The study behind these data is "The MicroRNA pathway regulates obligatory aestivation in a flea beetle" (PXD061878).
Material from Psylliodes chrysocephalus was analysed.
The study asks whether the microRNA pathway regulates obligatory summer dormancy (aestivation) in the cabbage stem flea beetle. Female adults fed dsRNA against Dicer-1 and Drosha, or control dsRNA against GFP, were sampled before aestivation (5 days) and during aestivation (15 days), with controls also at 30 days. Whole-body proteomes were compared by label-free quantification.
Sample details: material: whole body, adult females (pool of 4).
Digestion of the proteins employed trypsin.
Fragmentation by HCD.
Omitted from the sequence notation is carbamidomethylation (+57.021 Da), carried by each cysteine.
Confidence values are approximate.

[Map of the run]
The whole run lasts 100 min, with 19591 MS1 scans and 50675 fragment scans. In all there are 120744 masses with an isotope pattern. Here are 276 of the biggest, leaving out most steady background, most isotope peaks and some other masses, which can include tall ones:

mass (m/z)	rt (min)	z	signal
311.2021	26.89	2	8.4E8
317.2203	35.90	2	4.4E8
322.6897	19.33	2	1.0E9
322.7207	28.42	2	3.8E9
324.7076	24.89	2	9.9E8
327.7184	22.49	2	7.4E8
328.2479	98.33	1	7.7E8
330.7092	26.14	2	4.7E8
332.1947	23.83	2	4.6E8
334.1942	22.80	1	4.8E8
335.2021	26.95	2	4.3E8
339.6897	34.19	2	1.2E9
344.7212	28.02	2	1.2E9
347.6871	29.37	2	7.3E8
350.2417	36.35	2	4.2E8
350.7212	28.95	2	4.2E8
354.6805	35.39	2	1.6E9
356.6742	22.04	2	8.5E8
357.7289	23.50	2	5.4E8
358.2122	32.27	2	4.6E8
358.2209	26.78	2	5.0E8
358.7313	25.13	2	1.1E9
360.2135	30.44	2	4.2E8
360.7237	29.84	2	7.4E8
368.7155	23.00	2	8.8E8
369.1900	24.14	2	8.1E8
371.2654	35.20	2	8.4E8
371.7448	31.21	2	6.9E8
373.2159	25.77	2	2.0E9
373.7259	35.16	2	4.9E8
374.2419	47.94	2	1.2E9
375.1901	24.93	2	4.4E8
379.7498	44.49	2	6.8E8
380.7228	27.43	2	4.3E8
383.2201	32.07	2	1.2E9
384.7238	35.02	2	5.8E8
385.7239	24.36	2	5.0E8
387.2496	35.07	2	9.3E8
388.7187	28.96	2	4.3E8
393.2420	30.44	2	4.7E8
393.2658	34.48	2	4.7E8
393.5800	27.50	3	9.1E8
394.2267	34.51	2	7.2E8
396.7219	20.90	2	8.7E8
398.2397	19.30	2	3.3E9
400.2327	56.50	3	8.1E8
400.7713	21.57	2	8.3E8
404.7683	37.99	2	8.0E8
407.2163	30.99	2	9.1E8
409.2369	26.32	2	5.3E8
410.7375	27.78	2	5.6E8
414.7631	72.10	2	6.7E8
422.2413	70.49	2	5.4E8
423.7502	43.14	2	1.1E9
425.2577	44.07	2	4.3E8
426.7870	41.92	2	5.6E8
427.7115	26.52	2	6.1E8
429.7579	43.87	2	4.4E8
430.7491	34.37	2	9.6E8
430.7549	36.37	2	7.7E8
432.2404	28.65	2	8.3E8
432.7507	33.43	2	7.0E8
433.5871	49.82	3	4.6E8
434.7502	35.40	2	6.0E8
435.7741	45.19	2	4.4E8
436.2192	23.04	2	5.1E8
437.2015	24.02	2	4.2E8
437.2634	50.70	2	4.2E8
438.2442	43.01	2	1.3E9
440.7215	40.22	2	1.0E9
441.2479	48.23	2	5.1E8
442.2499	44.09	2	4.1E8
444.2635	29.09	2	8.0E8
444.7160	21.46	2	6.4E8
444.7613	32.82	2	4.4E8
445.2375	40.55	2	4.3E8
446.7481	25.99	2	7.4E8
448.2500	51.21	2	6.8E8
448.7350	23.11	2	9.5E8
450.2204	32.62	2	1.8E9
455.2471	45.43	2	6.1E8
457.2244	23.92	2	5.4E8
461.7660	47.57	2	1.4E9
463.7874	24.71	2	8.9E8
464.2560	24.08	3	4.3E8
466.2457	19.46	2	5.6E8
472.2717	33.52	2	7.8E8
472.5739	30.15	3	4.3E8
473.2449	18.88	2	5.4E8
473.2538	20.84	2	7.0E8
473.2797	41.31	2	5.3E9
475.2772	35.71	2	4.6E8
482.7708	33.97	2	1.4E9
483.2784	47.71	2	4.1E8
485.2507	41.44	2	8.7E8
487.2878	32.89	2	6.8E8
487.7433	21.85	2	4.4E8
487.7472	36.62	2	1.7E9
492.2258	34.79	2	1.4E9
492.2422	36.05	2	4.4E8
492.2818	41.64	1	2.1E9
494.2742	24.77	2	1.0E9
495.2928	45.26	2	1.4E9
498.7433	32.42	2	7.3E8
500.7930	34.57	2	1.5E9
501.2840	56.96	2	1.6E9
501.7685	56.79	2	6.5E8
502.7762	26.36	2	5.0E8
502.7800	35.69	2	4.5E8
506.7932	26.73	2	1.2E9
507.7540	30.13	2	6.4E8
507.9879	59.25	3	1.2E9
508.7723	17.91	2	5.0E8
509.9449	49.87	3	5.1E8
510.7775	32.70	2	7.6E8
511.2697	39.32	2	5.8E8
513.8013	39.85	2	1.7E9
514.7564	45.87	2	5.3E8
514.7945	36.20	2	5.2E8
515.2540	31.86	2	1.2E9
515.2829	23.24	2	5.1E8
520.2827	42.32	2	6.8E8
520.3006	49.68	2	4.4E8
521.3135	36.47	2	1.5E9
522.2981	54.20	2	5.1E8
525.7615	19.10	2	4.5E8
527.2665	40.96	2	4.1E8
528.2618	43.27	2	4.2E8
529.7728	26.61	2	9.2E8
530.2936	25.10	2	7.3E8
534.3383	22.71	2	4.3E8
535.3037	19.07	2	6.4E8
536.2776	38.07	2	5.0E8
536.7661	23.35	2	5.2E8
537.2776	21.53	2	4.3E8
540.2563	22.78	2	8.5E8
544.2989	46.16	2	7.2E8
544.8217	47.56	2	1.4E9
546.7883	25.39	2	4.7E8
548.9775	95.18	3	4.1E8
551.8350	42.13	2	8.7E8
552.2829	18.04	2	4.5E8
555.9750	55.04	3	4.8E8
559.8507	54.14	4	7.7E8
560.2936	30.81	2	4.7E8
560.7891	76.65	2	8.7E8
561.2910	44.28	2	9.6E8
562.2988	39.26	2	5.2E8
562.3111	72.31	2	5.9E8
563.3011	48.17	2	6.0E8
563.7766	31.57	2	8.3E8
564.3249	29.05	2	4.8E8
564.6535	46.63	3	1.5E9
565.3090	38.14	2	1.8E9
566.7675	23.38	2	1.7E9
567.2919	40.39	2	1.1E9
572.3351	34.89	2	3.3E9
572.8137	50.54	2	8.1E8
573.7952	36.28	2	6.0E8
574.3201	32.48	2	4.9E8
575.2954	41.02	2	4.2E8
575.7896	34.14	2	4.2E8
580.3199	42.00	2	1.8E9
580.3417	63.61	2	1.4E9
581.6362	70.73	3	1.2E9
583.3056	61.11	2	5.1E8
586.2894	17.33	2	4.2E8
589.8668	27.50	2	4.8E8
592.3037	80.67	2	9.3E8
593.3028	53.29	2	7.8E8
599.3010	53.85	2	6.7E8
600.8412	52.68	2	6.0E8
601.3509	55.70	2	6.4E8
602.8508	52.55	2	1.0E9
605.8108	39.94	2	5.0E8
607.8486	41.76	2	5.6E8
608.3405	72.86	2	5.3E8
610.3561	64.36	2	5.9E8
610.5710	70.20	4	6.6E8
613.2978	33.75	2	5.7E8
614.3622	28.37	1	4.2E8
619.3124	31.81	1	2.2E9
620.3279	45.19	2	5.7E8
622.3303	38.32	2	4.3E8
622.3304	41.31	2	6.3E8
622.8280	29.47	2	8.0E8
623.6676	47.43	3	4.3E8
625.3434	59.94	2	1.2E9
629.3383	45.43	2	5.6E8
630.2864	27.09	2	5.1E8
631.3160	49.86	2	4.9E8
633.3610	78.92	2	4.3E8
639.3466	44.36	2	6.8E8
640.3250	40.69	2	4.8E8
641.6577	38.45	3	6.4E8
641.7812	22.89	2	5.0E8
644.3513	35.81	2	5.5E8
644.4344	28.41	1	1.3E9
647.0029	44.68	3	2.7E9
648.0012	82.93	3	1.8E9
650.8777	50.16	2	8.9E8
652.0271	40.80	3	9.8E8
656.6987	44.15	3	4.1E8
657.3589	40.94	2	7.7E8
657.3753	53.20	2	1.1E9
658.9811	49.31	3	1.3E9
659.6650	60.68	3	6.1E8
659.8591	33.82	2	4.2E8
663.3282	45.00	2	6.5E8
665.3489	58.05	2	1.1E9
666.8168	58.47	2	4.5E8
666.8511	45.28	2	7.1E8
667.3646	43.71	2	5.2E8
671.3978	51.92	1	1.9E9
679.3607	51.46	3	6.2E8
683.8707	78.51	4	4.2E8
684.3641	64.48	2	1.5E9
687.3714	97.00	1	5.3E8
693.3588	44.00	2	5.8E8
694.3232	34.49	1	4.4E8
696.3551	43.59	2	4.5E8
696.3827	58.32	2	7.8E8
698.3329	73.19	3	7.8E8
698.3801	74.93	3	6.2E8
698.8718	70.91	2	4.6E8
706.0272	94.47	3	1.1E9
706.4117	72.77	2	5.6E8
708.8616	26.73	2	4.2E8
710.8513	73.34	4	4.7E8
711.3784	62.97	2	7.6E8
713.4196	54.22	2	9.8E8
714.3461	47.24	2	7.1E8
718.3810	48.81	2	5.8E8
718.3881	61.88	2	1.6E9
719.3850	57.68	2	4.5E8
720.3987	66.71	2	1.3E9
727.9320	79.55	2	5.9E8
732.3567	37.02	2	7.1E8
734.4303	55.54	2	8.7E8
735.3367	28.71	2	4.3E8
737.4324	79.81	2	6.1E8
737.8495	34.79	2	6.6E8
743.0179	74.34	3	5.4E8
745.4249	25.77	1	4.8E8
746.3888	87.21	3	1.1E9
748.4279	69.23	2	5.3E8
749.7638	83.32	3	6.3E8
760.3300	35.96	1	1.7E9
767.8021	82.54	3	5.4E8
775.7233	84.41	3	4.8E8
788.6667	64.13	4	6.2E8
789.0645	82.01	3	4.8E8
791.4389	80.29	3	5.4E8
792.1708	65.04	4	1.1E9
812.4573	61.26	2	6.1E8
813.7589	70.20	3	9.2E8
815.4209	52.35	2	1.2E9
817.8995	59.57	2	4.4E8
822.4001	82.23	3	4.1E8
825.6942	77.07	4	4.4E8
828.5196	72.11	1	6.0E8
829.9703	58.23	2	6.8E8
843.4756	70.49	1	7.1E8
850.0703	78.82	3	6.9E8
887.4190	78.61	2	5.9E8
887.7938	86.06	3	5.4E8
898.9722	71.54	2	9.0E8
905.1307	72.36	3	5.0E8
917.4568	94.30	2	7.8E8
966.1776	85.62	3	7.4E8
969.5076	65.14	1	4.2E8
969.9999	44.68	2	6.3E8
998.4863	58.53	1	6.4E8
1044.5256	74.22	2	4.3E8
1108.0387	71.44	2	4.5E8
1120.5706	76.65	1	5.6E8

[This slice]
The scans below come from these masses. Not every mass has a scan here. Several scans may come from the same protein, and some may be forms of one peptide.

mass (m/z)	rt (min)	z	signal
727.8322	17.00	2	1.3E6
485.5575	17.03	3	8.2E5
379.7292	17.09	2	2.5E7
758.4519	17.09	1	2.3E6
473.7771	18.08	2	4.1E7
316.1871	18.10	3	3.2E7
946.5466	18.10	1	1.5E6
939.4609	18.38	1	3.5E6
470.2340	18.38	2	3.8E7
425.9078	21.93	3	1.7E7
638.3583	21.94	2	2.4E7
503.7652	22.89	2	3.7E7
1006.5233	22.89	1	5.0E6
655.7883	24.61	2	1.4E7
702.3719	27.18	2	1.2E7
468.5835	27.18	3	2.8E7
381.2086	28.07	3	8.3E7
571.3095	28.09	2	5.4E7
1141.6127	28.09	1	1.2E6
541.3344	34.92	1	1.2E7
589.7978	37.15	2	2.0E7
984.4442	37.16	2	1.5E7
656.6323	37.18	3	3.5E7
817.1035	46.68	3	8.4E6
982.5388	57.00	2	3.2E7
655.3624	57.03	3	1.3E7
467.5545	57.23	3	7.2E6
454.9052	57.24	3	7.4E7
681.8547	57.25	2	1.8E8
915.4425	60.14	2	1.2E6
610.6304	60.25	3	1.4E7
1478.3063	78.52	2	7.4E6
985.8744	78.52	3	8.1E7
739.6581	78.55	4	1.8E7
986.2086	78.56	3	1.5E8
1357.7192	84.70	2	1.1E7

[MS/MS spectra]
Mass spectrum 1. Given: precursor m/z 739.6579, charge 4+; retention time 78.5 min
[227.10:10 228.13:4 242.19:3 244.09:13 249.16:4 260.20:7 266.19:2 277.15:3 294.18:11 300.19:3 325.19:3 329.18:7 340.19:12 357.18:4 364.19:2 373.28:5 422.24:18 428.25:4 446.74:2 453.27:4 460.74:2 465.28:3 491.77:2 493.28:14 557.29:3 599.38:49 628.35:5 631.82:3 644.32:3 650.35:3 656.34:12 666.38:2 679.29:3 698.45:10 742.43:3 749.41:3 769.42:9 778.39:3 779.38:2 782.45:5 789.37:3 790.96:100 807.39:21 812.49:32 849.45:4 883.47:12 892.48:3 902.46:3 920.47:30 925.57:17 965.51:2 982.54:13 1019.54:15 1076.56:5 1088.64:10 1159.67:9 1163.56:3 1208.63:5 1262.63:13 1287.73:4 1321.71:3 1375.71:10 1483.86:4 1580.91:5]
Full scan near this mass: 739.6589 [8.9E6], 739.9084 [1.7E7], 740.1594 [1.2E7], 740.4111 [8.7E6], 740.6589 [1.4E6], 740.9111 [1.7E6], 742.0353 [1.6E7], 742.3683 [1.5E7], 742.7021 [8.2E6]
Assigned peaks:
mz,ion
260.20,y2+ +IK
373.28,y3+ +I
599.38,y5+ +PE
300.19,y5++
698.45,y6+ +V
812.49,y7+ +N
925.57,y8+ +L
1088.64,y9+ +Y
1159.67,y10+ +A
1287.73,y11+ +Q
1483.86,y13+ +PV
742.43,y13++
1580.91,y14+ +P
790.96,y14++
242.19,b2+ +LK
428.25,b4+ +AD
557.29,b5+ +E
644.32,b6+ +S
807.39,b7+ +Y
920.47,b8+ +L
460.74,b8++
1019.54,b9+ +V
1076.56,b10+ +G
1262.63,b12+ +EG
631.82,b12++
1375.71,b13+ +L
782.45,y14-NH3++
789.37,b7-H2O+
902.46,b8-H2O+
892.48,a8+
227.10,internal PE
228.13,internal VQ
244.09,internal GEG
249.16,internal YL-CO
277.15,internal YL
294.18,internal PPV
325.19,internal PVQ
340.19,internal PEI
357.18,internal GEGL
364.19,internal SYL
422.24,internal PPVQ
453.27,internal PEII
493.28,internal PPVQA
656.34,internal PPVQAY
First choice: LKADESYLVGEGLPPVQAYLNVPEIIK - 0.99

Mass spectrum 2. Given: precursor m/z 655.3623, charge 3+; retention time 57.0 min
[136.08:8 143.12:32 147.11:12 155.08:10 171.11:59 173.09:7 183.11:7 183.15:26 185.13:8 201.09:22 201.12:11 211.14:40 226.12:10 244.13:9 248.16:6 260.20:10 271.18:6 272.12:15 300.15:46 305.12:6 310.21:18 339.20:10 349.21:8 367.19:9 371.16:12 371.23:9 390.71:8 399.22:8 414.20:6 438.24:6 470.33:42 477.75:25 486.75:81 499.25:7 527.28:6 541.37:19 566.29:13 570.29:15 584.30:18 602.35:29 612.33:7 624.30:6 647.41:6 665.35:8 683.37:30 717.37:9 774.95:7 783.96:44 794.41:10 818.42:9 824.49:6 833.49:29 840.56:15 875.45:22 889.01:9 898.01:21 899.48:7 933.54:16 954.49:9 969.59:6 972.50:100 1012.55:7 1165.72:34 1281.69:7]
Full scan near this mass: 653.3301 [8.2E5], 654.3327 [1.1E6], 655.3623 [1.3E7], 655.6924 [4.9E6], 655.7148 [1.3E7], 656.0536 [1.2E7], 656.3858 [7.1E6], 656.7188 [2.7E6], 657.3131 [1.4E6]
Assigned peaks:
mz,ion
147.11,y1+ +K
248.16,y2+ +T
349.21,y3+ +T
602.35,y6+ +GPV
717.37,y7+ +D
818.42,y8+ +T
875.45,y9+ +G
972.50,y10+ +P
486.75,y10++
1281.69,y13+ +PIV
201.09,b2+ +EA
272.12,b3+ +A
527.28,b6+ +IAA
584.30,b7+ +G
683.37,b8+ +V
954.49,y10-H2O+
477.75,y10-H2O++
367.19,b4-H2O+
566.29,b7-H2O+
665.35,b8-H2O+
173.09,a2+
244.13,a3+
155.08,internal PG
183.11,internal VT-H2O
183.15,internal PI-CO
185.13,internal AI
201.12,internal VT
211.14,internal PI
310.21,internal VPI
371.16,internal PGTD
First choice: EAAIAAGVPIVPGTDGPVTTK - 0.99
Probably co-isolated: VAEVGTDKPVESVLAPLIK (3+), giving b2+ 171.11, y2+ 260.20, b3+ 300.15, b4+ 399.22, y4+ 470.33, y5+ 541.37, y8+ 840.56, y11+ 1165.72

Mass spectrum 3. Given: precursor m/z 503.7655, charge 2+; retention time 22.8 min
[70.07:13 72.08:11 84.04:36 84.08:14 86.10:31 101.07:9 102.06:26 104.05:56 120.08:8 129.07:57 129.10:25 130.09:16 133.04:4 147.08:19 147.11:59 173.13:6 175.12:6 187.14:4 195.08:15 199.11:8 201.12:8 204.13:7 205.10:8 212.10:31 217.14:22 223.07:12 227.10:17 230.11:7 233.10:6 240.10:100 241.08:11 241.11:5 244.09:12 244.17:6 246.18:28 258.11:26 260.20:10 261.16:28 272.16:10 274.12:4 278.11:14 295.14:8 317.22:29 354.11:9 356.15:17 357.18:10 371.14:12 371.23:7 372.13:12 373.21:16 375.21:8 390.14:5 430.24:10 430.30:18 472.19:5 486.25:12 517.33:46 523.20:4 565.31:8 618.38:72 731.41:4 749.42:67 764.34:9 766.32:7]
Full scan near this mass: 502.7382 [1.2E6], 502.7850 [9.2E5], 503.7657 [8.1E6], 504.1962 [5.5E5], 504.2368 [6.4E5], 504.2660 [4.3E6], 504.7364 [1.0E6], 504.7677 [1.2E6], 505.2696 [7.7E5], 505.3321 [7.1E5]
Assigned peaks:
mz,ion
147.11,y1+ +K
246.18,y2+ +V
317.22,y3+ +A
430.30,y4+ +L
517.33,y5+ +S
618.38,y6+ +T
749.42,y7+ +M
375.21,y7++
258.11,b2+ +EQ
129.10,y1-H2O+
130.09,y1-NH3+
731.41,y7-H2O+
430.24,y8-H2O++
240.10,b2-H2O+
241.08,b2-NH3+
371.14,b3-H2O+
102.06,a1+
230.11,a2+
173.13,internal SL-CO
201.12,internal SL
205.10,internal MT-CO
233.10,internal MT
272.16,internal SLA
371.23,internal SLAV
373.21,internal TSLA
72.08,imm(V)
84.04,imm(E-H2O)
84.08,imm(K-NH3)
86.10,imm(L/I)
101.07,imm(Q)
104.05,imm(M)
First choice: EQMTSLAVK - 0.99

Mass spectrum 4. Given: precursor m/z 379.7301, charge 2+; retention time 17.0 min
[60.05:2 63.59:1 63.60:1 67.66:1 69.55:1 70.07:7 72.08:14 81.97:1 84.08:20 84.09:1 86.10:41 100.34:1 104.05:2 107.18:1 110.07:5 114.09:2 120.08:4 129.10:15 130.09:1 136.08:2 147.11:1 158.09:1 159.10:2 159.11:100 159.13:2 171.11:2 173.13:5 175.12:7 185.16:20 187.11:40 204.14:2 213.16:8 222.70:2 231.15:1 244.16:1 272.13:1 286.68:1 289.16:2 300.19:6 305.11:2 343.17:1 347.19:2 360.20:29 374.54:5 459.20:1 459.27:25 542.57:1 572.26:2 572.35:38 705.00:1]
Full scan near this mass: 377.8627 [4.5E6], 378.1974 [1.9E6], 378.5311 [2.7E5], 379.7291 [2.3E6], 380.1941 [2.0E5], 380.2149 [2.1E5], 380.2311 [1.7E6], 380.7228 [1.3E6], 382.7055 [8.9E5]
Assigned peaks:
mz,ion
175.12,y1+ +R
289.16,y2+ +N
360.20,y3+ +A
459.27,y4+ +V
572.35,y5+ +L
286.68,y5++
187.11,b2+ +SV
300.19,b3+ +L
158.09,y1-NH3+
272.13,y2-NH3+
343.17,y3-NH3+
60.05,a1+
159.11,a2+
171.11,internal VA
185.16,internal VL-CO
213.16,internal VL
72.08,imm(V)
86.10,imm(L/I)
First choice: SVLVANR - 0.99

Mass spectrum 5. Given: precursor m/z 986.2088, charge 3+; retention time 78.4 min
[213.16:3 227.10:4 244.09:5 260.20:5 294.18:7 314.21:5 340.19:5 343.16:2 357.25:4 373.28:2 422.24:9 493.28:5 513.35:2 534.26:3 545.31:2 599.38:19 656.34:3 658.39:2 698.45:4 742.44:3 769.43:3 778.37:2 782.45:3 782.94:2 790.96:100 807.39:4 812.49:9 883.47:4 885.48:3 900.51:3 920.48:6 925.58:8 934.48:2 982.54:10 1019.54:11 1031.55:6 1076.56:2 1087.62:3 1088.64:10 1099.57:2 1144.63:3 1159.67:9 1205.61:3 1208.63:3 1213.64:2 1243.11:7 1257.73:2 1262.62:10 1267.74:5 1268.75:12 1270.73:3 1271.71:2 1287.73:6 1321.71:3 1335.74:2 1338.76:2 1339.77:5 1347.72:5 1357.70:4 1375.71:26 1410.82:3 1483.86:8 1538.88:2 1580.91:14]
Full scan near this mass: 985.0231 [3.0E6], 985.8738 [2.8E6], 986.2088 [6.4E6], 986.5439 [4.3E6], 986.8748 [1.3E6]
Assigned peaks:
mz,ion
260.20,y2+ +IK
373.28,y3+ +I
599.38,y5+ +PE
698.45,y6+ +V
812.49,y7+ +N
925.58,y8+ +L
1088.64,y9+ +Y
1159.67,y10+ +A
1287.73,y11+ +Q
1483.86,y13+ +PV
1580.91,y14+ +P
790.96,y14++
807.39,b7+
920.48,b8+ +L
1019.54,b9+ +V
1076.56,b10+ +G
1205.61,b11+ +E
1262.62,b12+ +G
1375.71,b13+ +L
782.45,y14-NH3++
1347.72,a13+
213.16,internal LV
227.10,internal PE
244.09,internal GEG
294.18,internal PPV
340.19,internal PEI
343.16,internal VGEG
422.24,internal PPVQ
493.28,internal PPVQA
656.34,internal PPVQAY
First choice: LKADESYLVGEGLPPVQAYLNVPEIIK selected as M+1 - 0.99

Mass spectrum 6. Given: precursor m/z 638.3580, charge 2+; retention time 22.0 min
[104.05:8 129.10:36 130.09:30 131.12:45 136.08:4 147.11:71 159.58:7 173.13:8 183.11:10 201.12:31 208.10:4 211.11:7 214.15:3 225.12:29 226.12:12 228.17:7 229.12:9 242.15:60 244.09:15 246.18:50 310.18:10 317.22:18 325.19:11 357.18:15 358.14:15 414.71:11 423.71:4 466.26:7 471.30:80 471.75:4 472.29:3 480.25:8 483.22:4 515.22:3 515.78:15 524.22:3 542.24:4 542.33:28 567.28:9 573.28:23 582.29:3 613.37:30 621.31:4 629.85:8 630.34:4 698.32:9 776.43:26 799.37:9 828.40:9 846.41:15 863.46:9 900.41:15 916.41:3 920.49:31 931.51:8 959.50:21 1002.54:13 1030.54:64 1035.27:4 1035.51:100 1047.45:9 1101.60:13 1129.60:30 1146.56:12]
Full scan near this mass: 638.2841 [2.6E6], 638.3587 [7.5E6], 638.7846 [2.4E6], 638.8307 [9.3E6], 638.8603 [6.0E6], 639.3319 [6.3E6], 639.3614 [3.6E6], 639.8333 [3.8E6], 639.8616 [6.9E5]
Against scan 3, the neutral mass is about 269.18 Da heavier. The peaks in common include that scan's y1+, y2+ and y3+.
Assigned peaks:
mz,ion
147.11,y1+ +K
246.18,y2+ +V
317.22,y3+ +A
846.41,b7+
423.71,b7++
959.50,b8+ +L
480.25,b8++
1030.54,b9+ +A
515.78,b9++
1129.60,b10+ +V
129.10,y1-H2O+
130.09,y1-NH3+
228.17,y2-H2O+
828.40,b7-H2O+
414.71,b7-H2O++
931.51,a8+
1002.54,a9+
1101.60,a10+
629.85,parent-NH3++
104.05,imm(M)
First choice: IREQMTSLAVK - 0.90
Probably co-isolated: EVM[Oxidation]TTMEQYK (2+), giving b2+ 229.12, y2+ 310.18, y4+ 567.28, y5+ 698.32, y6+ 799.37, y7+ 900.41, y8+ 1047.45

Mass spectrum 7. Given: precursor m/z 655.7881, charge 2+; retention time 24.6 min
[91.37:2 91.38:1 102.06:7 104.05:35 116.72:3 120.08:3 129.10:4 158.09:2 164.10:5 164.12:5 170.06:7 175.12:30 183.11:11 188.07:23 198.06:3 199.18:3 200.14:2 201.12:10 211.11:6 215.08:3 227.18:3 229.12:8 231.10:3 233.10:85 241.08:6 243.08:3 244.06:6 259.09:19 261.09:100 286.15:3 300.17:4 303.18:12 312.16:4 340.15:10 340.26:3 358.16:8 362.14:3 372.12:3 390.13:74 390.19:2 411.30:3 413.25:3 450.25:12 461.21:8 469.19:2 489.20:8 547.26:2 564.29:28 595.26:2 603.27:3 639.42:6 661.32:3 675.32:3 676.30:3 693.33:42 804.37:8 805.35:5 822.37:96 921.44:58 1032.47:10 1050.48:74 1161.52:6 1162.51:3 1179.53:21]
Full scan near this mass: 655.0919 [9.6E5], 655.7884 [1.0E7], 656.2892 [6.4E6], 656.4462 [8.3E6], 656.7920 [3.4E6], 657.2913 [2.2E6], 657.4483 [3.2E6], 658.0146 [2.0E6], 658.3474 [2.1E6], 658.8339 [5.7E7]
Assigned peaks:
mz,ion
175.12,y1+ +R
303.18,y2+ +Q
450.25,y3+ +F
564.29,y4+ +N
693.33,y5+ +E
822.37,y6+ +E
921.44,y7+ +V
1050.48,y8+ +E
1179.53,y9+ +E
261.09,b2+ +ME
390.13,b3+ +E
489.20,b4+ +V
158.09,y1-NH3+
286.15,y2-NH3+
547.26,y4-NH3+
675.32,y5-H2O+
676.30,y5-NH3+
804.37,y6-H2O+
805.35,y6-NH3+
1032.47,y8-H2O+
1161.52,y9-H2O+
1162.51,y9-NH3+
243.08,b2-H2O+
372.12,b3-H2O+
233.10,a2+
362.14,a3+
461.21,a4+
201.12,internal EV-CO
211.11,internal EV-H2O
229.12,internal EV
231.10,internal EE-CO
241.08,internal EE-H2O
259.09,internal EE
340.15,internal EEV-H2O
358.16,internal EEV
102.06,imm(E)
104.05,imm(M)
120.08,imm(F)
First choice: MEEVEENFQR - 0.99

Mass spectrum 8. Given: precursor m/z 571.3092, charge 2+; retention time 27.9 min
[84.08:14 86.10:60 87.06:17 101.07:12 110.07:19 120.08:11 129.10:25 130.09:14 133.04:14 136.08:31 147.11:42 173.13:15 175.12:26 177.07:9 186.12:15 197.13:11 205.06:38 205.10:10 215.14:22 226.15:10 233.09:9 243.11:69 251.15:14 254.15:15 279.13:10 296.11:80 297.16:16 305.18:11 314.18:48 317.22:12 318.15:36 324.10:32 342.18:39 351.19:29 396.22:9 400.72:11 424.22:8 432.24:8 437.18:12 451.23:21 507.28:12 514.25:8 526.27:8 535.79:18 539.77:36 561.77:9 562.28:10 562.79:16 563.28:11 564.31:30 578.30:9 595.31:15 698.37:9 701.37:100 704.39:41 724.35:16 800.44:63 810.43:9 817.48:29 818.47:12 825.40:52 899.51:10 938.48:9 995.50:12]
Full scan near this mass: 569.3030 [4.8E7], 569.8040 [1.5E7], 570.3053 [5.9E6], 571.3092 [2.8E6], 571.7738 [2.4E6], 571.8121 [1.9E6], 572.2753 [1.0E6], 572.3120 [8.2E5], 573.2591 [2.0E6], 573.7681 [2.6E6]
Assigned peaks:
mz,ion
175.12,y1+ +R
451.23,y3+ +FE
564.31,y4+ +L
701.37,y5+ +H
351.19,y5++
800.44,y6+ +V
400.72,y6++
899.51,y7+ +V
507.28,y8++ +N
535.79,y9++ +G
243.11,b3+ +AGN
342.18,b4+ +V
578.30,b6+ +VH
424.22,b5-NH3+
101.07,a2+
314.18,a4+
86.10,imm(L/I)
87.06,imm(N)
110.07,imm(H)
120.08,imm(F)
First choice: AGNVVHLFER - 0.99
Probably co-isolated: M[Oxidation]GLTEYDAVK (2+), giving y1+ 147.11, b2+ 205.06, y3+ 317.22, b3+ 318.15, y4+ 432.24, y5+ 595.31, y6+ 724.35, y7+ 825.40, y8+ 938.48, y9+ 995.50

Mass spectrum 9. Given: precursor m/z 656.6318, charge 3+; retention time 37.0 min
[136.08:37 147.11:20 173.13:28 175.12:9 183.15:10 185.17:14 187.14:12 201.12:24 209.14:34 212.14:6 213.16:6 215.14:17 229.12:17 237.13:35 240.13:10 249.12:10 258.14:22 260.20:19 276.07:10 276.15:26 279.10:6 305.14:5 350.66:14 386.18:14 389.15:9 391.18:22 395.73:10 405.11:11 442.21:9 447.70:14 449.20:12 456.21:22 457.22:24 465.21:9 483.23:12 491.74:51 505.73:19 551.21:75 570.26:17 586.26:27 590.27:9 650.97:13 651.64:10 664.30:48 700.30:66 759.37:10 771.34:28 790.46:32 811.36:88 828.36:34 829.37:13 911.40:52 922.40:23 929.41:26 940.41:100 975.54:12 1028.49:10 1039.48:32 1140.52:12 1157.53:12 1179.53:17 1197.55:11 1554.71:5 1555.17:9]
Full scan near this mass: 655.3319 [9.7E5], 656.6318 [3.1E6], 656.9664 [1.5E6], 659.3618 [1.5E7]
Assigned peaks:
mz,ion
147.11,y1+ +K
276.15,y2+ +E
391.18,y3+ +D
551.21,y4+ +C
664.30,y5+ +L
811.36,y6+ +F
940.41,y7+ +E
1039.48,y8+ +V
1140.52,y9+ +T
1197.55,y10+ +G
237.13,b2+ +HV
457.22,b4+ +GY
586.26,b5+ +E
700.30,b6+ +N
350.66,b6++
771.34,b7+ +A
386.18,b7++
828.36,b8+ +G
929.41,b9+ +T
465.21,b9++
1028.49,b10+ +V
1157.53,b11+ +E
911.40,b16++
258.14,y2-H2O+
922.40,y7-H2O+
1179.53,y10-H2O+
590.27,y10-H2O++
829.37,y14-NH3++
456.21,b9-H2O++
505.73,b10-H2O++
570.26,b11-H2O++
209.14,a2+
173.13,internal TV-CO
201.12,internal TV
229.12,internal VE
276.07,internal CD
389.15,internal LCD
136.08,imm(Y)
First choice: HVGYENAGTVEFLCDEK - 0.99

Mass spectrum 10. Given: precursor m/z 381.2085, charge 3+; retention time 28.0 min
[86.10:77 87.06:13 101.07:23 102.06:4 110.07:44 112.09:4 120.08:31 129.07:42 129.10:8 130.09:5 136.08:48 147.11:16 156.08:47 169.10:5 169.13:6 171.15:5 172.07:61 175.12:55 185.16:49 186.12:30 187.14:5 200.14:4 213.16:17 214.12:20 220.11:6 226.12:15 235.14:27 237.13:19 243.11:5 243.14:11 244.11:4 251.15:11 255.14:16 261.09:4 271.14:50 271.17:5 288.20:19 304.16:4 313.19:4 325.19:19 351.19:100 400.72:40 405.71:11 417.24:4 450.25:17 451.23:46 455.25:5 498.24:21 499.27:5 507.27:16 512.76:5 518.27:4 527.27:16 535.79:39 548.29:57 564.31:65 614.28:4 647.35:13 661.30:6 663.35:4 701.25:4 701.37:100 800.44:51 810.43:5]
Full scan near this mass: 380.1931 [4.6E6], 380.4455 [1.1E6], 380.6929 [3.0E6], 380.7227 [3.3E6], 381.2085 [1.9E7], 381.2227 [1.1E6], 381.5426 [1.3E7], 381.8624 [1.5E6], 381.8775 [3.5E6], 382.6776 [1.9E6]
Same neutral mass as scan 8, in a different charge state and at about the same time. The peaks in common include scan 8's y1+, y3+, y4+, y5+, y5++, y6+, y6++ and y9++.
Assigned peaks:
mz,ion
175.12,y1+ +R
304.16,y2+ +E
451.23,y3+ +F
226.12,y3++
564.31,y4+ +L
701.37,y5+ +H
351.19,y5++
800.44,y6+ +V
400.72,y6++
450.25,y7++ +V
535.79,y9++ +GN
129.07,b2+ +AG
243.11,b3+ +N
527.27,y9-NH3++
101.07,a2+
172.07,internal GN
186.12,internal NV-CO
214.12,internal NV
237.13,internal VH
251.15,internal HL
271.14,internal GNV
313.19,internal NVV
86.10,imm(L/I)
87.06,imm(N)
102.06,imm(E)
110.07,imm(H)
112.09,imm(R-NH3)
120.08,imm(F)
First choice: AGNVVHLFER - 0.99

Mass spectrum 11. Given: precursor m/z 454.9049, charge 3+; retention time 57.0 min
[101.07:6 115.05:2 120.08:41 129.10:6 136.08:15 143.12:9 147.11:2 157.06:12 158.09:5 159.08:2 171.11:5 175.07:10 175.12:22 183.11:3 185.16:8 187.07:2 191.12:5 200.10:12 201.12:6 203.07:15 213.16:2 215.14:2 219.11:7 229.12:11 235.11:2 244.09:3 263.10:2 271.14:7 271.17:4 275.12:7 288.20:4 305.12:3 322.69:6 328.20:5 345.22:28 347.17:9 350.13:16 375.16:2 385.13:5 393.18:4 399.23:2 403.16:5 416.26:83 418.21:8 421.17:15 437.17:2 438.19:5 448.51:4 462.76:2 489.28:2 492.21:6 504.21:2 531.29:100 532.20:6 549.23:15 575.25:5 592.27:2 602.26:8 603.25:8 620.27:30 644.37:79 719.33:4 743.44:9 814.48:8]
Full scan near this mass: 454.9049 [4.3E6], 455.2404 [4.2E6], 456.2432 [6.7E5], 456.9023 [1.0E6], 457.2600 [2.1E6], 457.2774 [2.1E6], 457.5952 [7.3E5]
Assigned peaks:
mz,ion
175.12,y1+ +R
288.20,y2+ +I
345.22,y3+ +G
416.26,y4+ +A
531.29,y5+ +D
644.37,y6+ +I
322.69,y6++
743.44,y7+ +V
814.48,y8+ +A
203.07,b2+ +SD
350.13,b3+ +F
421.17,b4+ +A
549.23,b5+ +Q
620.27,b6+ +A
719.33,b7+ +V
158.09,y1-NH3+
271.17,y2-NH3+
328.20,y3-NH3+
399.23,y4-NH3+
462.76,y9-H2O++
403.16,b4-H2O+
532.20,b5-NH3+
602.26,b6-H2O+
175.07,a2+
393.18,a4+
592.27,a6+
143.12,internal AV-CO
159.08,internal DA-CO
171.11,internal AV
185.16,internal VI-CO
187.07,internal DA
191.12,internal FA-CO
200.10,internal AQ
201.12,internal ID-CO
213.16,internal VI
219.11,internal FA
229.12,internal ID
235.11,internal DF-CO
244.09,internal DAG
263.10,internal DF
271.14,internal AQA
347.17,internal FAQ
418.21,internal FAQA
101.07,imm(Q)
120.08,imm(F)
First choice: SDFAQAVIDAGIR - 0.99

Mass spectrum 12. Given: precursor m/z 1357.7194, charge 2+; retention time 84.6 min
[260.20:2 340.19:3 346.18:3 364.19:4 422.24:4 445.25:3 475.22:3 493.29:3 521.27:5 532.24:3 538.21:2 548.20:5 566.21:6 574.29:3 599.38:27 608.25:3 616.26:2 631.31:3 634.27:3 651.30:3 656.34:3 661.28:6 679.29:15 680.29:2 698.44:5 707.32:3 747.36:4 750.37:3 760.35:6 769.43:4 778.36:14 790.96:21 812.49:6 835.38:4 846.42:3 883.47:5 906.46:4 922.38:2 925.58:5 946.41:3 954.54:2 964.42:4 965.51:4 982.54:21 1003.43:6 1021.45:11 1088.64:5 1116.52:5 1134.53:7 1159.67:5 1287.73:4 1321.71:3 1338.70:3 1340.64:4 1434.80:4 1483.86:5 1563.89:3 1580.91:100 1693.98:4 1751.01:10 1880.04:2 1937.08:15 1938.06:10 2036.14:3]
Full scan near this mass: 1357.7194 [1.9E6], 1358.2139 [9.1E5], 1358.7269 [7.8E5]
Against scan 1, the neutral mass is about 241.18 Da lighter. Recurring here: that scan's y7+, y8+, y9+, y10+, y11+, y13+, y14+ and y14++. Moved by the same mass: that scan's b7+ to 566.21 (b5+ here), b8+ to 679.29 (b6+ here), b9+ to 778.36 (b7+ here), b10+ to 835.38 (b8+ here), b12+ to 1021.45 (b10+ here).
Assigned peaks:
mz,ion
260.20,y2+ +IK
599.38,y5+ +PEI
698.44,y6+ +V
812.49,y7+ +N
925.58,y8+ +L
1088.64,y9+ +Y
1159.67,y10+ +A
1287.73,y11+ +Q
1483.86,y13+ +PV
1580.91,y14+ +P
790.96,y14++
1693.98,y15+ +L
1751.01,y16+ +G
1880.04,y17+ +E
1937.08,y18+ +G
2036.14,y19+ +V
566.21,b5+
679.29,b6+ +L
778.36,b7+ +V
835.38,b8+ +G
964.42,b9+ +E
1021.45,b10+ +G
1134.53,b11+ +L
1563.89,y14-NH3+
548.20,b5-H2O+
661.28,b6-H2O+
760.35,b7-H2O+
946.41,b9-H2O+
1003.43,b10-H2O+
1116.52,b11-H2O+
538.21,a5+
651.30,a6+
750.37,a7+
340.19,internal PEI
346.18,internal SYL-H2O
364.19,internal SYL
422.24,internal PPVQ
656.34,internal PPVQAY
First choice: ADESYLVGEGLPPVQAYLNVPEIIK - 0.99

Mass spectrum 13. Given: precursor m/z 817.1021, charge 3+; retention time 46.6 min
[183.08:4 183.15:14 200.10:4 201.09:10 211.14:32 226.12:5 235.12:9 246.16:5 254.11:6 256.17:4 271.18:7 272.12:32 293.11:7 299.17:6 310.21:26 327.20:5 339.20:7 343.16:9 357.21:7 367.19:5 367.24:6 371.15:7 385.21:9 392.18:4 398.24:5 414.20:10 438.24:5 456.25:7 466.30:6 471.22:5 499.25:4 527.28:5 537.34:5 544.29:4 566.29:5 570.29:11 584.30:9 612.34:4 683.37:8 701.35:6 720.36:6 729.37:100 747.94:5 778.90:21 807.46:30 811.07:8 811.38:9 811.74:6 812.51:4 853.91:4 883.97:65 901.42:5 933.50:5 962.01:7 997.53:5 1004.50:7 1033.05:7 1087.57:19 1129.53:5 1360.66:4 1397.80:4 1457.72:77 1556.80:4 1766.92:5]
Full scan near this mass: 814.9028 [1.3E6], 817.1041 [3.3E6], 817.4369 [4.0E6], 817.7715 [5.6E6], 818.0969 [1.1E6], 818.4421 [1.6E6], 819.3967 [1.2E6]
Compared with scan 2, this peptide measures about 485.22 Da heavier. Recurring here: scan 2's b2+, b3+, b6+, b7+ and b8+. Moved by the same mass, divided by the ion's charge: that scan's y6+ to 1087.57 (y10+ here), y9+ to 1360.66 (y13+ here), y10+ to 1457.72 (y14+ here), y10++ to 729.37 (y14++ here), y13+ to 1766.92 (y17+ here).
Assigned peaks:
mz,ion
246.16,y2+ +AR
933.50,y8+
1087.57,y10+ +GP
544.29,y10++
1360.66,y13+ +GTD
1457.72,y14+ +P
729.37,y14++
1556.80,y15+ +V
778.90,y15++
1766.92,y17+ +PI
883.97,y17++
962.01,y19++ +GV
997.53,y20++ +A
1033.05,y21++ +A
201.09,b2+ +EA
272.12,b3+ +A
385.21,b4+ +I
456.25,b5+ +A
527.28,b6+ +A
584.30,b7+ +G
683.37,b8+ +V
720.36,y14-H2O++
183.08,b2-H2O+
254.11,b3-H2O+
438.24,b5-H2O+
566.29,b7-H2O+
357.21,a4+
183.15,internal PI-CO
200.10,internal AAG
211.14,internal PI
256.17,internal AAI
299.17,internal AAGV
310.21,internal VPI
327.20,internal AAIA
371.15,internal PGTD
First choice: EAAIAAGVPIVPGTDGPVTTKEEAR - 0.99

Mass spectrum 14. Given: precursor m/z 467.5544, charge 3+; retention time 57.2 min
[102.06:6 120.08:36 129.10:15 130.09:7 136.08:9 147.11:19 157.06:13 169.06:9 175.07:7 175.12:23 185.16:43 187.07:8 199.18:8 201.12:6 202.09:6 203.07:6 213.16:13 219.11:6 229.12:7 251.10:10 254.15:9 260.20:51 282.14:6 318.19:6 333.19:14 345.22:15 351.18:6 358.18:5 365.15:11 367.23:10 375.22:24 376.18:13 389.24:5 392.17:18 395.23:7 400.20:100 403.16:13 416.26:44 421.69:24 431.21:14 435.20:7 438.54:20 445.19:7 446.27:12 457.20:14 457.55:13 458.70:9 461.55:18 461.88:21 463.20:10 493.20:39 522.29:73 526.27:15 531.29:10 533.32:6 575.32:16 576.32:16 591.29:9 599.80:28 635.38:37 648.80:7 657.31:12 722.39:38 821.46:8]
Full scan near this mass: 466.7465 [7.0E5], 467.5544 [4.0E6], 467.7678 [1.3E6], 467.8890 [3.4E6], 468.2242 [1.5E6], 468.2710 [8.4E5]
Compared with scan 11, this peptide measures about 37.95 Da heavier. Shared peaks include that scan's b2+, y1+, y3+ and y4+.
Assigned peaks:
mz,ion
175.12,y1+ +R
345.22,y3+ +GI
416.26,y4+ +A
526.27,y10++
351.18,y10+++
599.80,y11++ +F
400.20,y11+++
657.31,y12++ +D
438.54,y12+++
203.07,b2+ +SD
591.29,y11-NH3++
648.80,y12-NH3++
403.16,b4-H2O+
175.07,a2+
461.55,parent-H2O+++
461.88,parent-NH3+++
120.08,imm(F)
First choice: SDFAQAVIDAGIR, carrying a calcium ion in place of two protons (+37.947 Da) at an undetermined site - 0.90

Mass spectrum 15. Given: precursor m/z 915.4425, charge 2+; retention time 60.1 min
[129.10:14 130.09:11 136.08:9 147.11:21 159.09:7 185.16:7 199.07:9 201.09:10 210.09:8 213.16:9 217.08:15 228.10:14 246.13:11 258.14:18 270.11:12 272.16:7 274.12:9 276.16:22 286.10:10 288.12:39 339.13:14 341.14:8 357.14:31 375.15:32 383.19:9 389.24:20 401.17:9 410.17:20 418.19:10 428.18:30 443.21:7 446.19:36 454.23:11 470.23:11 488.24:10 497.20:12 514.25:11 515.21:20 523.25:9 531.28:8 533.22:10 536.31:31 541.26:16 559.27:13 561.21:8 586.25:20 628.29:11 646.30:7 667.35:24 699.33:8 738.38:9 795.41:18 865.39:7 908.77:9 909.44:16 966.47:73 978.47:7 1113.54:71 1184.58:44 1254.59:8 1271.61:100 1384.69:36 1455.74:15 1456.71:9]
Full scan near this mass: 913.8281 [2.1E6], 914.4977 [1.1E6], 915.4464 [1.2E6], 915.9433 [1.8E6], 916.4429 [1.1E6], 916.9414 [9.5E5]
Assigned peaks:
mz,ion
147.11,y1+ +K
276.16,y2+ +E
389.24,y3+ +I
536.31,y4+ +F
667.35,y5+ +M
738.38,y6+ +A
795.41,y7+ +G
909.44,y8+ +N
966.47,y9+ +G
1113.54,y10+ +F
1184.58,y11+ +A
1271.61,y12+ +S
1384.69,y13+ +L
1455.74,y14+ +A
375.15,b4+
446.19,b5+ +A
559.27,b6+ +L
646.30,b7+ +S
129.10,y1-H2O+
130.09,y1-NH3+
258.14,y2-H2O+
1254.59,y12-NH3+
228.10,b3-H2O+
357.14,b4-H2O+
428.18,b5-H2O+
541.26,b6-H2O+
628.29,b7-H2O+
699.33,b8-H2O+
418.19,a5+
531.28,a6+
199.07,internal SE-H2O
201.09,internal EA
217.08,internal SE
270.11,internal SEA-H2O
272.16,internal ALS
288.12,internal SEA
First choice: ASSEALSAFGNGAMFIEK - 0.99

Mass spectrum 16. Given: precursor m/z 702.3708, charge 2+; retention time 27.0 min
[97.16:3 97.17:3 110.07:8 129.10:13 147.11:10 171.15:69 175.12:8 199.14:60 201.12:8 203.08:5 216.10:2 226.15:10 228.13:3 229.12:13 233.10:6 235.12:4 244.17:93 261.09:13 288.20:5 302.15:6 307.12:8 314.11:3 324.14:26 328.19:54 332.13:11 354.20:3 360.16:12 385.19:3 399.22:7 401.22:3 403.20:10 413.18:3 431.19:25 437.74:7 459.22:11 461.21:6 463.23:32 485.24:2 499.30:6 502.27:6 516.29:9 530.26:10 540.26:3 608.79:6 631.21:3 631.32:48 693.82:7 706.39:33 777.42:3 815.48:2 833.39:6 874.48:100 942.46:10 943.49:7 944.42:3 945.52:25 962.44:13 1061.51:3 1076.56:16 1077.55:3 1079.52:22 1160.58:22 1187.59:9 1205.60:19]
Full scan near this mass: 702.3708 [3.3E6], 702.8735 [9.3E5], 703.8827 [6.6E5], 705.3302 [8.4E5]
Assigned peaks:
mz,ion
147.11,y1+ +K
244.17,y2+ +P
706.39,y6+
777.42,y7+ +A
874.48,y8+ +P
437.74,y8++
945.52,y9+ +A
1076.56,y10+ +M
1205.60,y11+ +E
199.14,b2+ +VV
328.19,b3+ +E
459.22,b4+ +M
530.26,b5+ +A
1160.58,b11+
129.10,y1-H2O+
226.15,y2-H2O+
1187.59,y11-H2O+
171.15,a2+
502.27,a5+
201.12,internal VE-CO
203.08,internal MA
229.12,internal VE
233.10,internal EM-CO
235.12,internal PH
261.09,internal EM
314.11,internal EMA-H2O
332.13,internal EMA
360.16,internal VEM
463.23,internal PHLD
516.29,internal PAPHL
631.32,internal PAPHLD
110.07,imm(H)
First choice: VVEMAPAPHLDPK - 0.99

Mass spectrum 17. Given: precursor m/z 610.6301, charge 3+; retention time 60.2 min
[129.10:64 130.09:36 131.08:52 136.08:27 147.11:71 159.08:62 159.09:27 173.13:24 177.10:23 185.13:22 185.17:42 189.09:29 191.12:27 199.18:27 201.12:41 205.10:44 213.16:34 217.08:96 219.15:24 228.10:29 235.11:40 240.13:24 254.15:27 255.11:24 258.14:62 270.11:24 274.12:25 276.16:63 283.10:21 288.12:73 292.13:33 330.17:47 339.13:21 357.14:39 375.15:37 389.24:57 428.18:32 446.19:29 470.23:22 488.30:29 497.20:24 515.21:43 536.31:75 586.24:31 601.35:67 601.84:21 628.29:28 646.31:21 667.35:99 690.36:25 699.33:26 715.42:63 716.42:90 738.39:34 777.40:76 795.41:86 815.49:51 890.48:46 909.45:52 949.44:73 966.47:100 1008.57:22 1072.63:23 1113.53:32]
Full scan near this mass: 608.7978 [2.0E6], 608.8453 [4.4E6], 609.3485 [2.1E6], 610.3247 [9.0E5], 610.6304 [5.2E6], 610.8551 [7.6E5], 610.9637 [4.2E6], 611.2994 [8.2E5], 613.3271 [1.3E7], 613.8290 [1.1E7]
Same neutral mass as scan 15, in a different charge state and at about the same time. Recurring here: that scan's y3+, y4+, y5+, y6+, y7+, y8+, y9+ and y10+.
Assigned peaks:
mz,ion
147.11,y1+ +K
276.16,y2+ +E
389.24,y3+ +I
536.31,y4+ +F
667.35,y5+ +M
738.39,y6+ +A
795.41,y7+ +G
909.45,y8+ +N
966.47,y9+ +G
1113.53,y10+ +F
159.08,b2+ +AS
375.15,b4+ +SE
446.19,b5+ +A
646.31,b7+ +LS
129.10,y1-H2O+
130.09,y1-NH3+
258.14,y2-H2O+
777.40,y7-H2O+
949.44,y9-NH3+
228.10,b3-H2O+
357.14,b4-H2O+
428.18,b5-H2O+
628.29,b7-H2O+
699.33,b8-H2O+
131.08,a2+
173.13,internal LS-CO
177.10,internal FG-CO
185.13,internal AL
189.09,internal SE-CO
201.12,internal LS
205.10,internal FG
217.08,internal SE
270.11,internal SEA-H2O
288.12,internal SEA
First choice: ASSEALSAFGNGAMFIEK - 0.99

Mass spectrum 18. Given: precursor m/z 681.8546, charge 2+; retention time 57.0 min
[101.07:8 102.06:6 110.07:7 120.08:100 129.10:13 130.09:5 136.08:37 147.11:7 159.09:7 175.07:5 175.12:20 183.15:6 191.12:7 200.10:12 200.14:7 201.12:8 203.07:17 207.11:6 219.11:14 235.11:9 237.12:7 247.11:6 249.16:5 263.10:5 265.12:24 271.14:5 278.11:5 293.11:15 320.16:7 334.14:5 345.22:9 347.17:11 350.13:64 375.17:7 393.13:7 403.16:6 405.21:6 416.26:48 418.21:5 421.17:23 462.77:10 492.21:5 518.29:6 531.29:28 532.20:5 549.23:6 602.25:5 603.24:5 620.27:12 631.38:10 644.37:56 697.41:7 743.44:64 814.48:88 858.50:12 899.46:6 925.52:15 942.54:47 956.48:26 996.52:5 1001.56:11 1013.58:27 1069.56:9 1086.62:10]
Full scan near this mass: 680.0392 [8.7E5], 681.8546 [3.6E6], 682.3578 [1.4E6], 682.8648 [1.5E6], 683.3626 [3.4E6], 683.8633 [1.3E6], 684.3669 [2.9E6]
The same neutral mass as scan 11, at another charge and at about the same time. The peaks in common include that scan's b6+, y1+, y3+, y4+, y5+, y6+, y7+ and y8+.
Assigned peaks:
mz,ion
175.12,y1+ +R
345.22,y3+ +GI
416.26,y4+ +A
531.29,y5+ +D
644.37,y6+ +I
743.44,y7+ +V
814.48,y8+ +A
942.54,y9+ +Q
1013.58,y10+ +A
203.07,b2+ +SD
350.13,b3+ +F
421.17,b4+ +A
549.23,b5+ +Q
620.27,b6+ +A
925.52,y9-NH3+
462.77,y9-H2O++
403.16,b4-H2O+
532.20,b5-NH3+
602.25,b6-H2O+
603.24,b6-NH3+
175.07,a2+
191.12,internal FA-CO
200.10,internal AQ
219.11,internal FA
235.11,internal DF-CO
263.10,internal DF
271.14,internal AQA
334.14,internal DFA
347.17,internal FAQ
418.21,internal FAQA
101.07,imm(Q)
120.08,imm(F)
First choice: SDFAQAVIDAGIR - 0.99

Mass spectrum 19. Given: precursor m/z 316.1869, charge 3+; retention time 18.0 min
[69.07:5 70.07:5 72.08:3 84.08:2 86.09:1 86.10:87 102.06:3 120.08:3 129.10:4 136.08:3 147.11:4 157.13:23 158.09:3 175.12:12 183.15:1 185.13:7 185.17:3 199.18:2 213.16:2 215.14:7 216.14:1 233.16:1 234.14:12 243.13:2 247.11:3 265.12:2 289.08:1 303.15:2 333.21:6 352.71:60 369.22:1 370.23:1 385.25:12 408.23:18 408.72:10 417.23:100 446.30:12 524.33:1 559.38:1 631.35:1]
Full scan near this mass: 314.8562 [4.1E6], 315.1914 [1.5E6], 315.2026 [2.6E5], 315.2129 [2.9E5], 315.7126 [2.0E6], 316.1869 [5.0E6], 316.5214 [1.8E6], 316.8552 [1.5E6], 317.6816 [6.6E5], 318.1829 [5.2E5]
Assigned peaks:
mz,ion
175.12,y1+ +R
385.25,y3+ +PI
352.71,y5++ +YR
417.23,y6++ +E
243.13,b2+ +IE
158.09,y1-NH3+
524.33,y4-NH3+
408.23,y6-H2O++
408.72,y6-NH3++
215.14,a2+
70.07,imm(P)
86.10,imm(L/I)
102.06,imm(E)
136.08,imm(Y)
First choice: IEYRPIR - 0.95

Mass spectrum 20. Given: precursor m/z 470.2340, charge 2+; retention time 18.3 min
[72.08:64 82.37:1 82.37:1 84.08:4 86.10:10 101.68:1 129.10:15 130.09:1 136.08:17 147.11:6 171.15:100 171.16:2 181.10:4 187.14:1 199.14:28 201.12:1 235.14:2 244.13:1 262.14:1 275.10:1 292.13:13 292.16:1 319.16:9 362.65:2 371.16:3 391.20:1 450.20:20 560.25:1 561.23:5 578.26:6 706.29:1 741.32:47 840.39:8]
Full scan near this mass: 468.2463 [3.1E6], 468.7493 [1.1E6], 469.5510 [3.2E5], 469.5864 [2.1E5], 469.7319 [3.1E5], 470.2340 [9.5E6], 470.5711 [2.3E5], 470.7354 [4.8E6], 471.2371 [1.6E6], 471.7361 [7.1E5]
Assigned peaks:
mz,ion
147.11,y1+ +K
262.14,y2+ +D
319.16,y3+ +G
450.20,y4+ +M
578.26,y5+ +Q
741.32,y6+ +Y
371.16,y6++
840.39,y7+ +V
199.14,b2+ +VV
129.10,y1-H2O+
130.09,y1-NH3+
244.13,y2-H2O+
560.25,y5-H2O+
561.23,y5-NH3+
362.65,y6-NH3++
171.15,a2+
292.13,internal YQ
391.20,internal VYQ
72.08,imm(V)
84.08,imm(K-NH3)
136.08,imm(Y)
First choice: VVYQMGDK - 0.99

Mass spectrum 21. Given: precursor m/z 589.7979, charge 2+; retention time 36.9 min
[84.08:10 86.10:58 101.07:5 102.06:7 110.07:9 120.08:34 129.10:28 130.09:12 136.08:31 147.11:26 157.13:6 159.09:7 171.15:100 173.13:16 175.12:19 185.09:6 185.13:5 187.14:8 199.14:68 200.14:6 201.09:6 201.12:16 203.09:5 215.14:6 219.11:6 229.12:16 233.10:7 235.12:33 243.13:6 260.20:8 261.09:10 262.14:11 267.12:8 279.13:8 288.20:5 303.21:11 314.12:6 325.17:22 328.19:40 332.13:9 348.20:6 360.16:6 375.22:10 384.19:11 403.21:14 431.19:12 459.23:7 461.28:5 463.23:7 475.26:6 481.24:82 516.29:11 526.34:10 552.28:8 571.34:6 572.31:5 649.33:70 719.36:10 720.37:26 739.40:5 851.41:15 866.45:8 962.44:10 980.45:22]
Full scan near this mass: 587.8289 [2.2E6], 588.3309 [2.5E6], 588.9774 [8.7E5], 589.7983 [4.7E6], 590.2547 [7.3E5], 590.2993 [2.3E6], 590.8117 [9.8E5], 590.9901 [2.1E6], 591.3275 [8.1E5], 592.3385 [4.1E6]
Compared with scan 16, this peptide measures about 225.15 Da lighter. Shared peaks include scan 16's b2+, b3+ and b4+. Moved by the same mass, divided by the ion's charge: scan 16's y6+ to 481.24 (y4+ here), y7+ to 552.28 (y5+ here), y8+ to 649.33 (y6+ here), y8++ to 325.17 (y6++ here), y9+ to 720.37 (y7+ here).
Assigned peaks:
mz,ion
384.19,y3+ +HLD
481.24,y4+ +P
552.28,y5+ +A
649.33,y6+ +P
325.17,y6++
720.37,y7+ +A
851.41,y8+ +M
980.45,y9+ +E
199.14,b2+ +VV
328.19,b3+ +E
459.23,b4+ +M
229.12,y2-H2O+
463.23,y4-H2O+
962.44,y9-H2O+
171.15,a2+
203.09,internal MA
233.10,internal EM-CO
235.12,internal PH
261.09,internal EM
314.12,internal EMA-H2O
332.13,internal EMA
348.20,internal PHL
360.16,internal VEM
403.21,internal PAPH
431.19,internal VEMA
516.29,internal PAPHL
86.10,imm(L/I)
102.06,imm(E)
110.07,imm(H)
First choice: VVEMAPAPHLD - 0.99

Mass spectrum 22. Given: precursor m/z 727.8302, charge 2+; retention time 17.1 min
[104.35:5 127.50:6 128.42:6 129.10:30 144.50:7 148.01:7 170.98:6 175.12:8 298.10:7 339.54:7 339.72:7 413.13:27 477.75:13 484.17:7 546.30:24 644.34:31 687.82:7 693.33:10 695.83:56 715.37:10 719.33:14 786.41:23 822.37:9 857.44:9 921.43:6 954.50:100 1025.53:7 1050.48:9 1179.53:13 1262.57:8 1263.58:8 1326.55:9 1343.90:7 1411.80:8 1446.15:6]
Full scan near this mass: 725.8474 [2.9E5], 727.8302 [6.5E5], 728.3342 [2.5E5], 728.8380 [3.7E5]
Relative to scan 7, the neutral mass is about 144.08 Da heavier. The peaks in common include scan 7's y1+, y5+, y6+, y7+, y8+ and y9+.
Assigned peaks:
mz,ion
175.12,y1+ +R
693.33,y5+
822.37,y6+ +E
921.43,y7+ +V
1050.48,y8+ +E
1179.53,y9+ +E
1326.55,y10+ +M[Oxidation]
1262.57,y10-CH4SO+
695.83,parent-CH4SO++
719.33,parent-NH3++
First choice: KM[Oxidation]EEVEENFQR - 0.99

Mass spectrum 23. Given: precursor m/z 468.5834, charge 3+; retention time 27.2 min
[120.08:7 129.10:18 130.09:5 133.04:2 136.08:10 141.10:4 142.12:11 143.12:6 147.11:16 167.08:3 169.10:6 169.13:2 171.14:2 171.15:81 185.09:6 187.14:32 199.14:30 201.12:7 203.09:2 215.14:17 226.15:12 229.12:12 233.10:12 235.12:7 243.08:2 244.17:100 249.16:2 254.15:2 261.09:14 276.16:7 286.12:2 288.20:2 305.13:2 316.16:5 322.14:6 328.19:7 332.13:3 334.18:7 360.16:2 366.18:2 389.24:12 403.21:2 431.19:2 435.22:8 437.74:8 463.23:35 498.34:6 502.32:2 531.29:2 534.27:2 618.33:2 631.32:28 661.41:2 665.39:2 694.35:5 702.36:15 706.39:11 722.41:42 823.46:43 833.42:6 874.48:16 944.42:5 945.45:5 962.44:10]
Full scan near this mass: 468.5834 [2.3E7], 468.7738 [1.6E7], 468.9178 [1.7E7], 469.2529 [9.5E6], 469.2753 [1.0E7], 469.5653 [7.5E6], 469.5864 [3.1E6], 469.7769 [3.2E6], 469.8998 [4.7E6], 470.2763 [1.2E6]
The same neutral mass as scan 16, in a different charge state and at about the same time. Recurring here: scan 16's b2+, b3+, y1+, y2+, y6+, y8+ and y8++.
Assigned peaks:
mz,ion
147.11,y1+ +K
244.17,y2+ +P
706.39,y6+
874.48,y8+ +PA
437.74,y8++
199.14,b2+ +VV
328.19,b3+ +E
129.10,y1-H2O+
130.09,y1-NH3+
226.15,y2-H2O+
171.15,a2+
332.13,internal EMA
360.16,internal VEM
366.18,internal HLD
403.21,internal PAPH
431.19,internal VEMA
463.23,internal PHLD
631.32,internal PAPHLD
First choice: VVEMAPAPHLDPK - 0.99
Probably co-isolated: ITGYIIEK (2+), giving b2+ 215.14, y2+ 276.16, y3+ 389.24, b4+ 435.22, y4+ 502.32, y5+ 665.39, y6+ 722.41, y7+ 823.46

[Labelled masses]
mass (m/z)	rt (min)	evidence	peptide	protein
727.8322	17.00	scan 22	KM[Oxidation]EEVEENFQR	Pyruvate carboxylase (A0A9P0CYZ9)
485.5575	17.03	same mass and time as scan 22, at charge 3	KM[Oxidation]EEVEENFQR	Pyruvate carboxylase (A0A9P0CYZ9)
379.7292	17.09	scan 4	SVLVANR	Pyruvate carboxylase (A0A9P0CYZ9)
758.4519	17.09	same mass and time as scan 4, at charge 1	SVLVANR	Pyruvate carboxylase (A0A9P0CYZ9)
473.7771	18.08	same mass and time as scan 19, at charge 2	IEYRPIR	Pyruvate carboxylase (A0A9P0CYZ9)
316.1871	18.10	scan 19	IEYRPIR	Pyruvate carboxylase (A0A9P0CYZ9)
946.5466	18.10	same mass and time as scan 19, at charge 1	IEYRPIR	Pyruvate carboxylase (A0A9P0CYZ9)
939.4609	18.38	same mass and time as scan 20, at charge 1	VVYQMGDK	Pyruvate carboxylase (A0A9P0CYZ9)
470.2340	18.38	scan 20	VVYQMGDK	Pyruvate carboxylase (A0A9P0CYZ9)
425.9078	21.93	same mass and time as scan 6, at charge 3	IREQMTSLAVK	Pyruvate carboxylase (A0A9P0CYZ9)
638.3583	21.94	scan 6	IREQMTSLAVK	Pyruvate carboxylase (A0A9P0CYZ9)
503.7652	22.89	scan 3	EQMTSLAVK	Pyruvate carboxylase (A0A9P0CYZ9)
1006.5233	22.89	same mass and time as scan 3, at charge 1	EQMTSLAVK	Pyruvate carboxylase (A0A9P0CYZ9)
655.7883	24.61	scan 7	MEEVEENFQR	Pyruvate carboxylase (A0A9P0CYZ9)
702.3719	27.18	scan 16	VVEMAPAPHLDPK	Pyruvate carboxylase (A0A9P0CYZ9)
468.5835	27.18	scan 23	VVEMAPAPHLDPK	Pyruvate carboxylase (A0A9P0CYZ9)
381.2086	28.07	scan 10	AGNVVHLFER	Pyruvate carboxylase (A0A9P0CYZ9)
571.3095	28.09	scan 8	AGNVVHLFER	Pyruvate carboxylase (A0A9P0CYZ9)
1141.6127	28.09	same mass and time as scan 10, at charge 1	AGNVVHLFER	Pyruvate carboxylase (A0A9P0CYZ9)
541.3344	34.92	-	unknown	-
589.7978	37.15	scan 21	VVEMAPAPHLD	Pyruvate carboxylase (A0A9P0CYZ9)
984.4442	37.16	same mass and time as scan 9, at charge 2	HVGYENAGTVEFLCDEK	Pyruvate carboxylase (A0A9P0CYZ9)
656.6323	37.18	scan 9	HVGYENAGTVEFLCDEK	Pyruvate carboxylase (A0A9P0CYZ9)
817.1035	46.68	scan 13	EAAIAAGVPIVPGTDGPVTTKEEAR	Pyruvate carboxylase (A0A9P0CYZ9)
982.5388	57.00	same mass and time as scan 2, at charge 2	EAAIAAGVPIVPGTDGPVTTK	Pyruvate carboxylase (A0A9P0CYZ9)
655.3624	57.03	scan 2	EAAIAAGVPIVPGTDGPVTTK	Pyruvate carboxylase (A0A9P0CYZ9)
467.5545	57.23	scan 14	SDFAQAVIDAGIR with a calcium ion in place of two protons (+37.947 Da) (unlocalised)	Pyruvate carboxylase (A0A9P0CYZ9)
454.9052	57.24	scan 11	SDFAQAVIDAGIR	Pyruvate carboxylase (A0A9P0CYZ9)
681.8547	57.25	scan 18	SDFAQAVIDAGIR	Pyruvate carboxylase (A0A9P0CYZ9)
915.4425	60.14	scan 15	ASSEALSAFGNGAMFIEK	Pyruvate carboxylase (A0A9P0CYZ9)
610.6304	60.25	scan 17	ASSEALSAFGNGAMFIEK	Pyruvate carboxylase (A0A9P0CYZ9)
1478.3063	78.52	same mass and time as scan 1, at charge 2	LKADESYLVGEGLPPVQAYLNVPEIIK	Pyruvate carboxylase (A0A9P0CYZ9)
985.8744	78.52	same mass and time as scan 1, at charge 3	LKADESYLVGEGLPPVQAYLNVPEIIK	Pyruvate carboxylase (A0A9P0CYZ9)
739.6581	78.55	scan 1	LKADESYLVGEGLPPVQAYLNVPEIIK	Pyruvate carboxylase (A0A9P0CYZ9)
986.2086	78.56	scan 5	LKADESYLVGEGLPPVQAYLNVPEIIK selected as M+1	Pyruvate carboxylase (A0A9P0CYZ9)
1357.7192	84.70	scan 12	ADESYLVGEGLPPVQAYLNVPEIIK	Pyruvate carboxylase (A0A9P0CYZ9)

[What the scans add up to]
- Scans 1, 2, 3, 4, 5, 6, 7, 8, 9, 10, 11, 12, 13, 14, 15, 16, 17, 18, 19, 20, 21, 22 and 23: 17 peptides of Pyruvate carboxylase (PSYICH_LOCUS11609, A0A9P0CYZ9). These scans cover residues 26-39, 72-98, 119-131, 139-146, 151-175, 203-231, 248-257, 268-291 and 295-311 of its 1184 residues.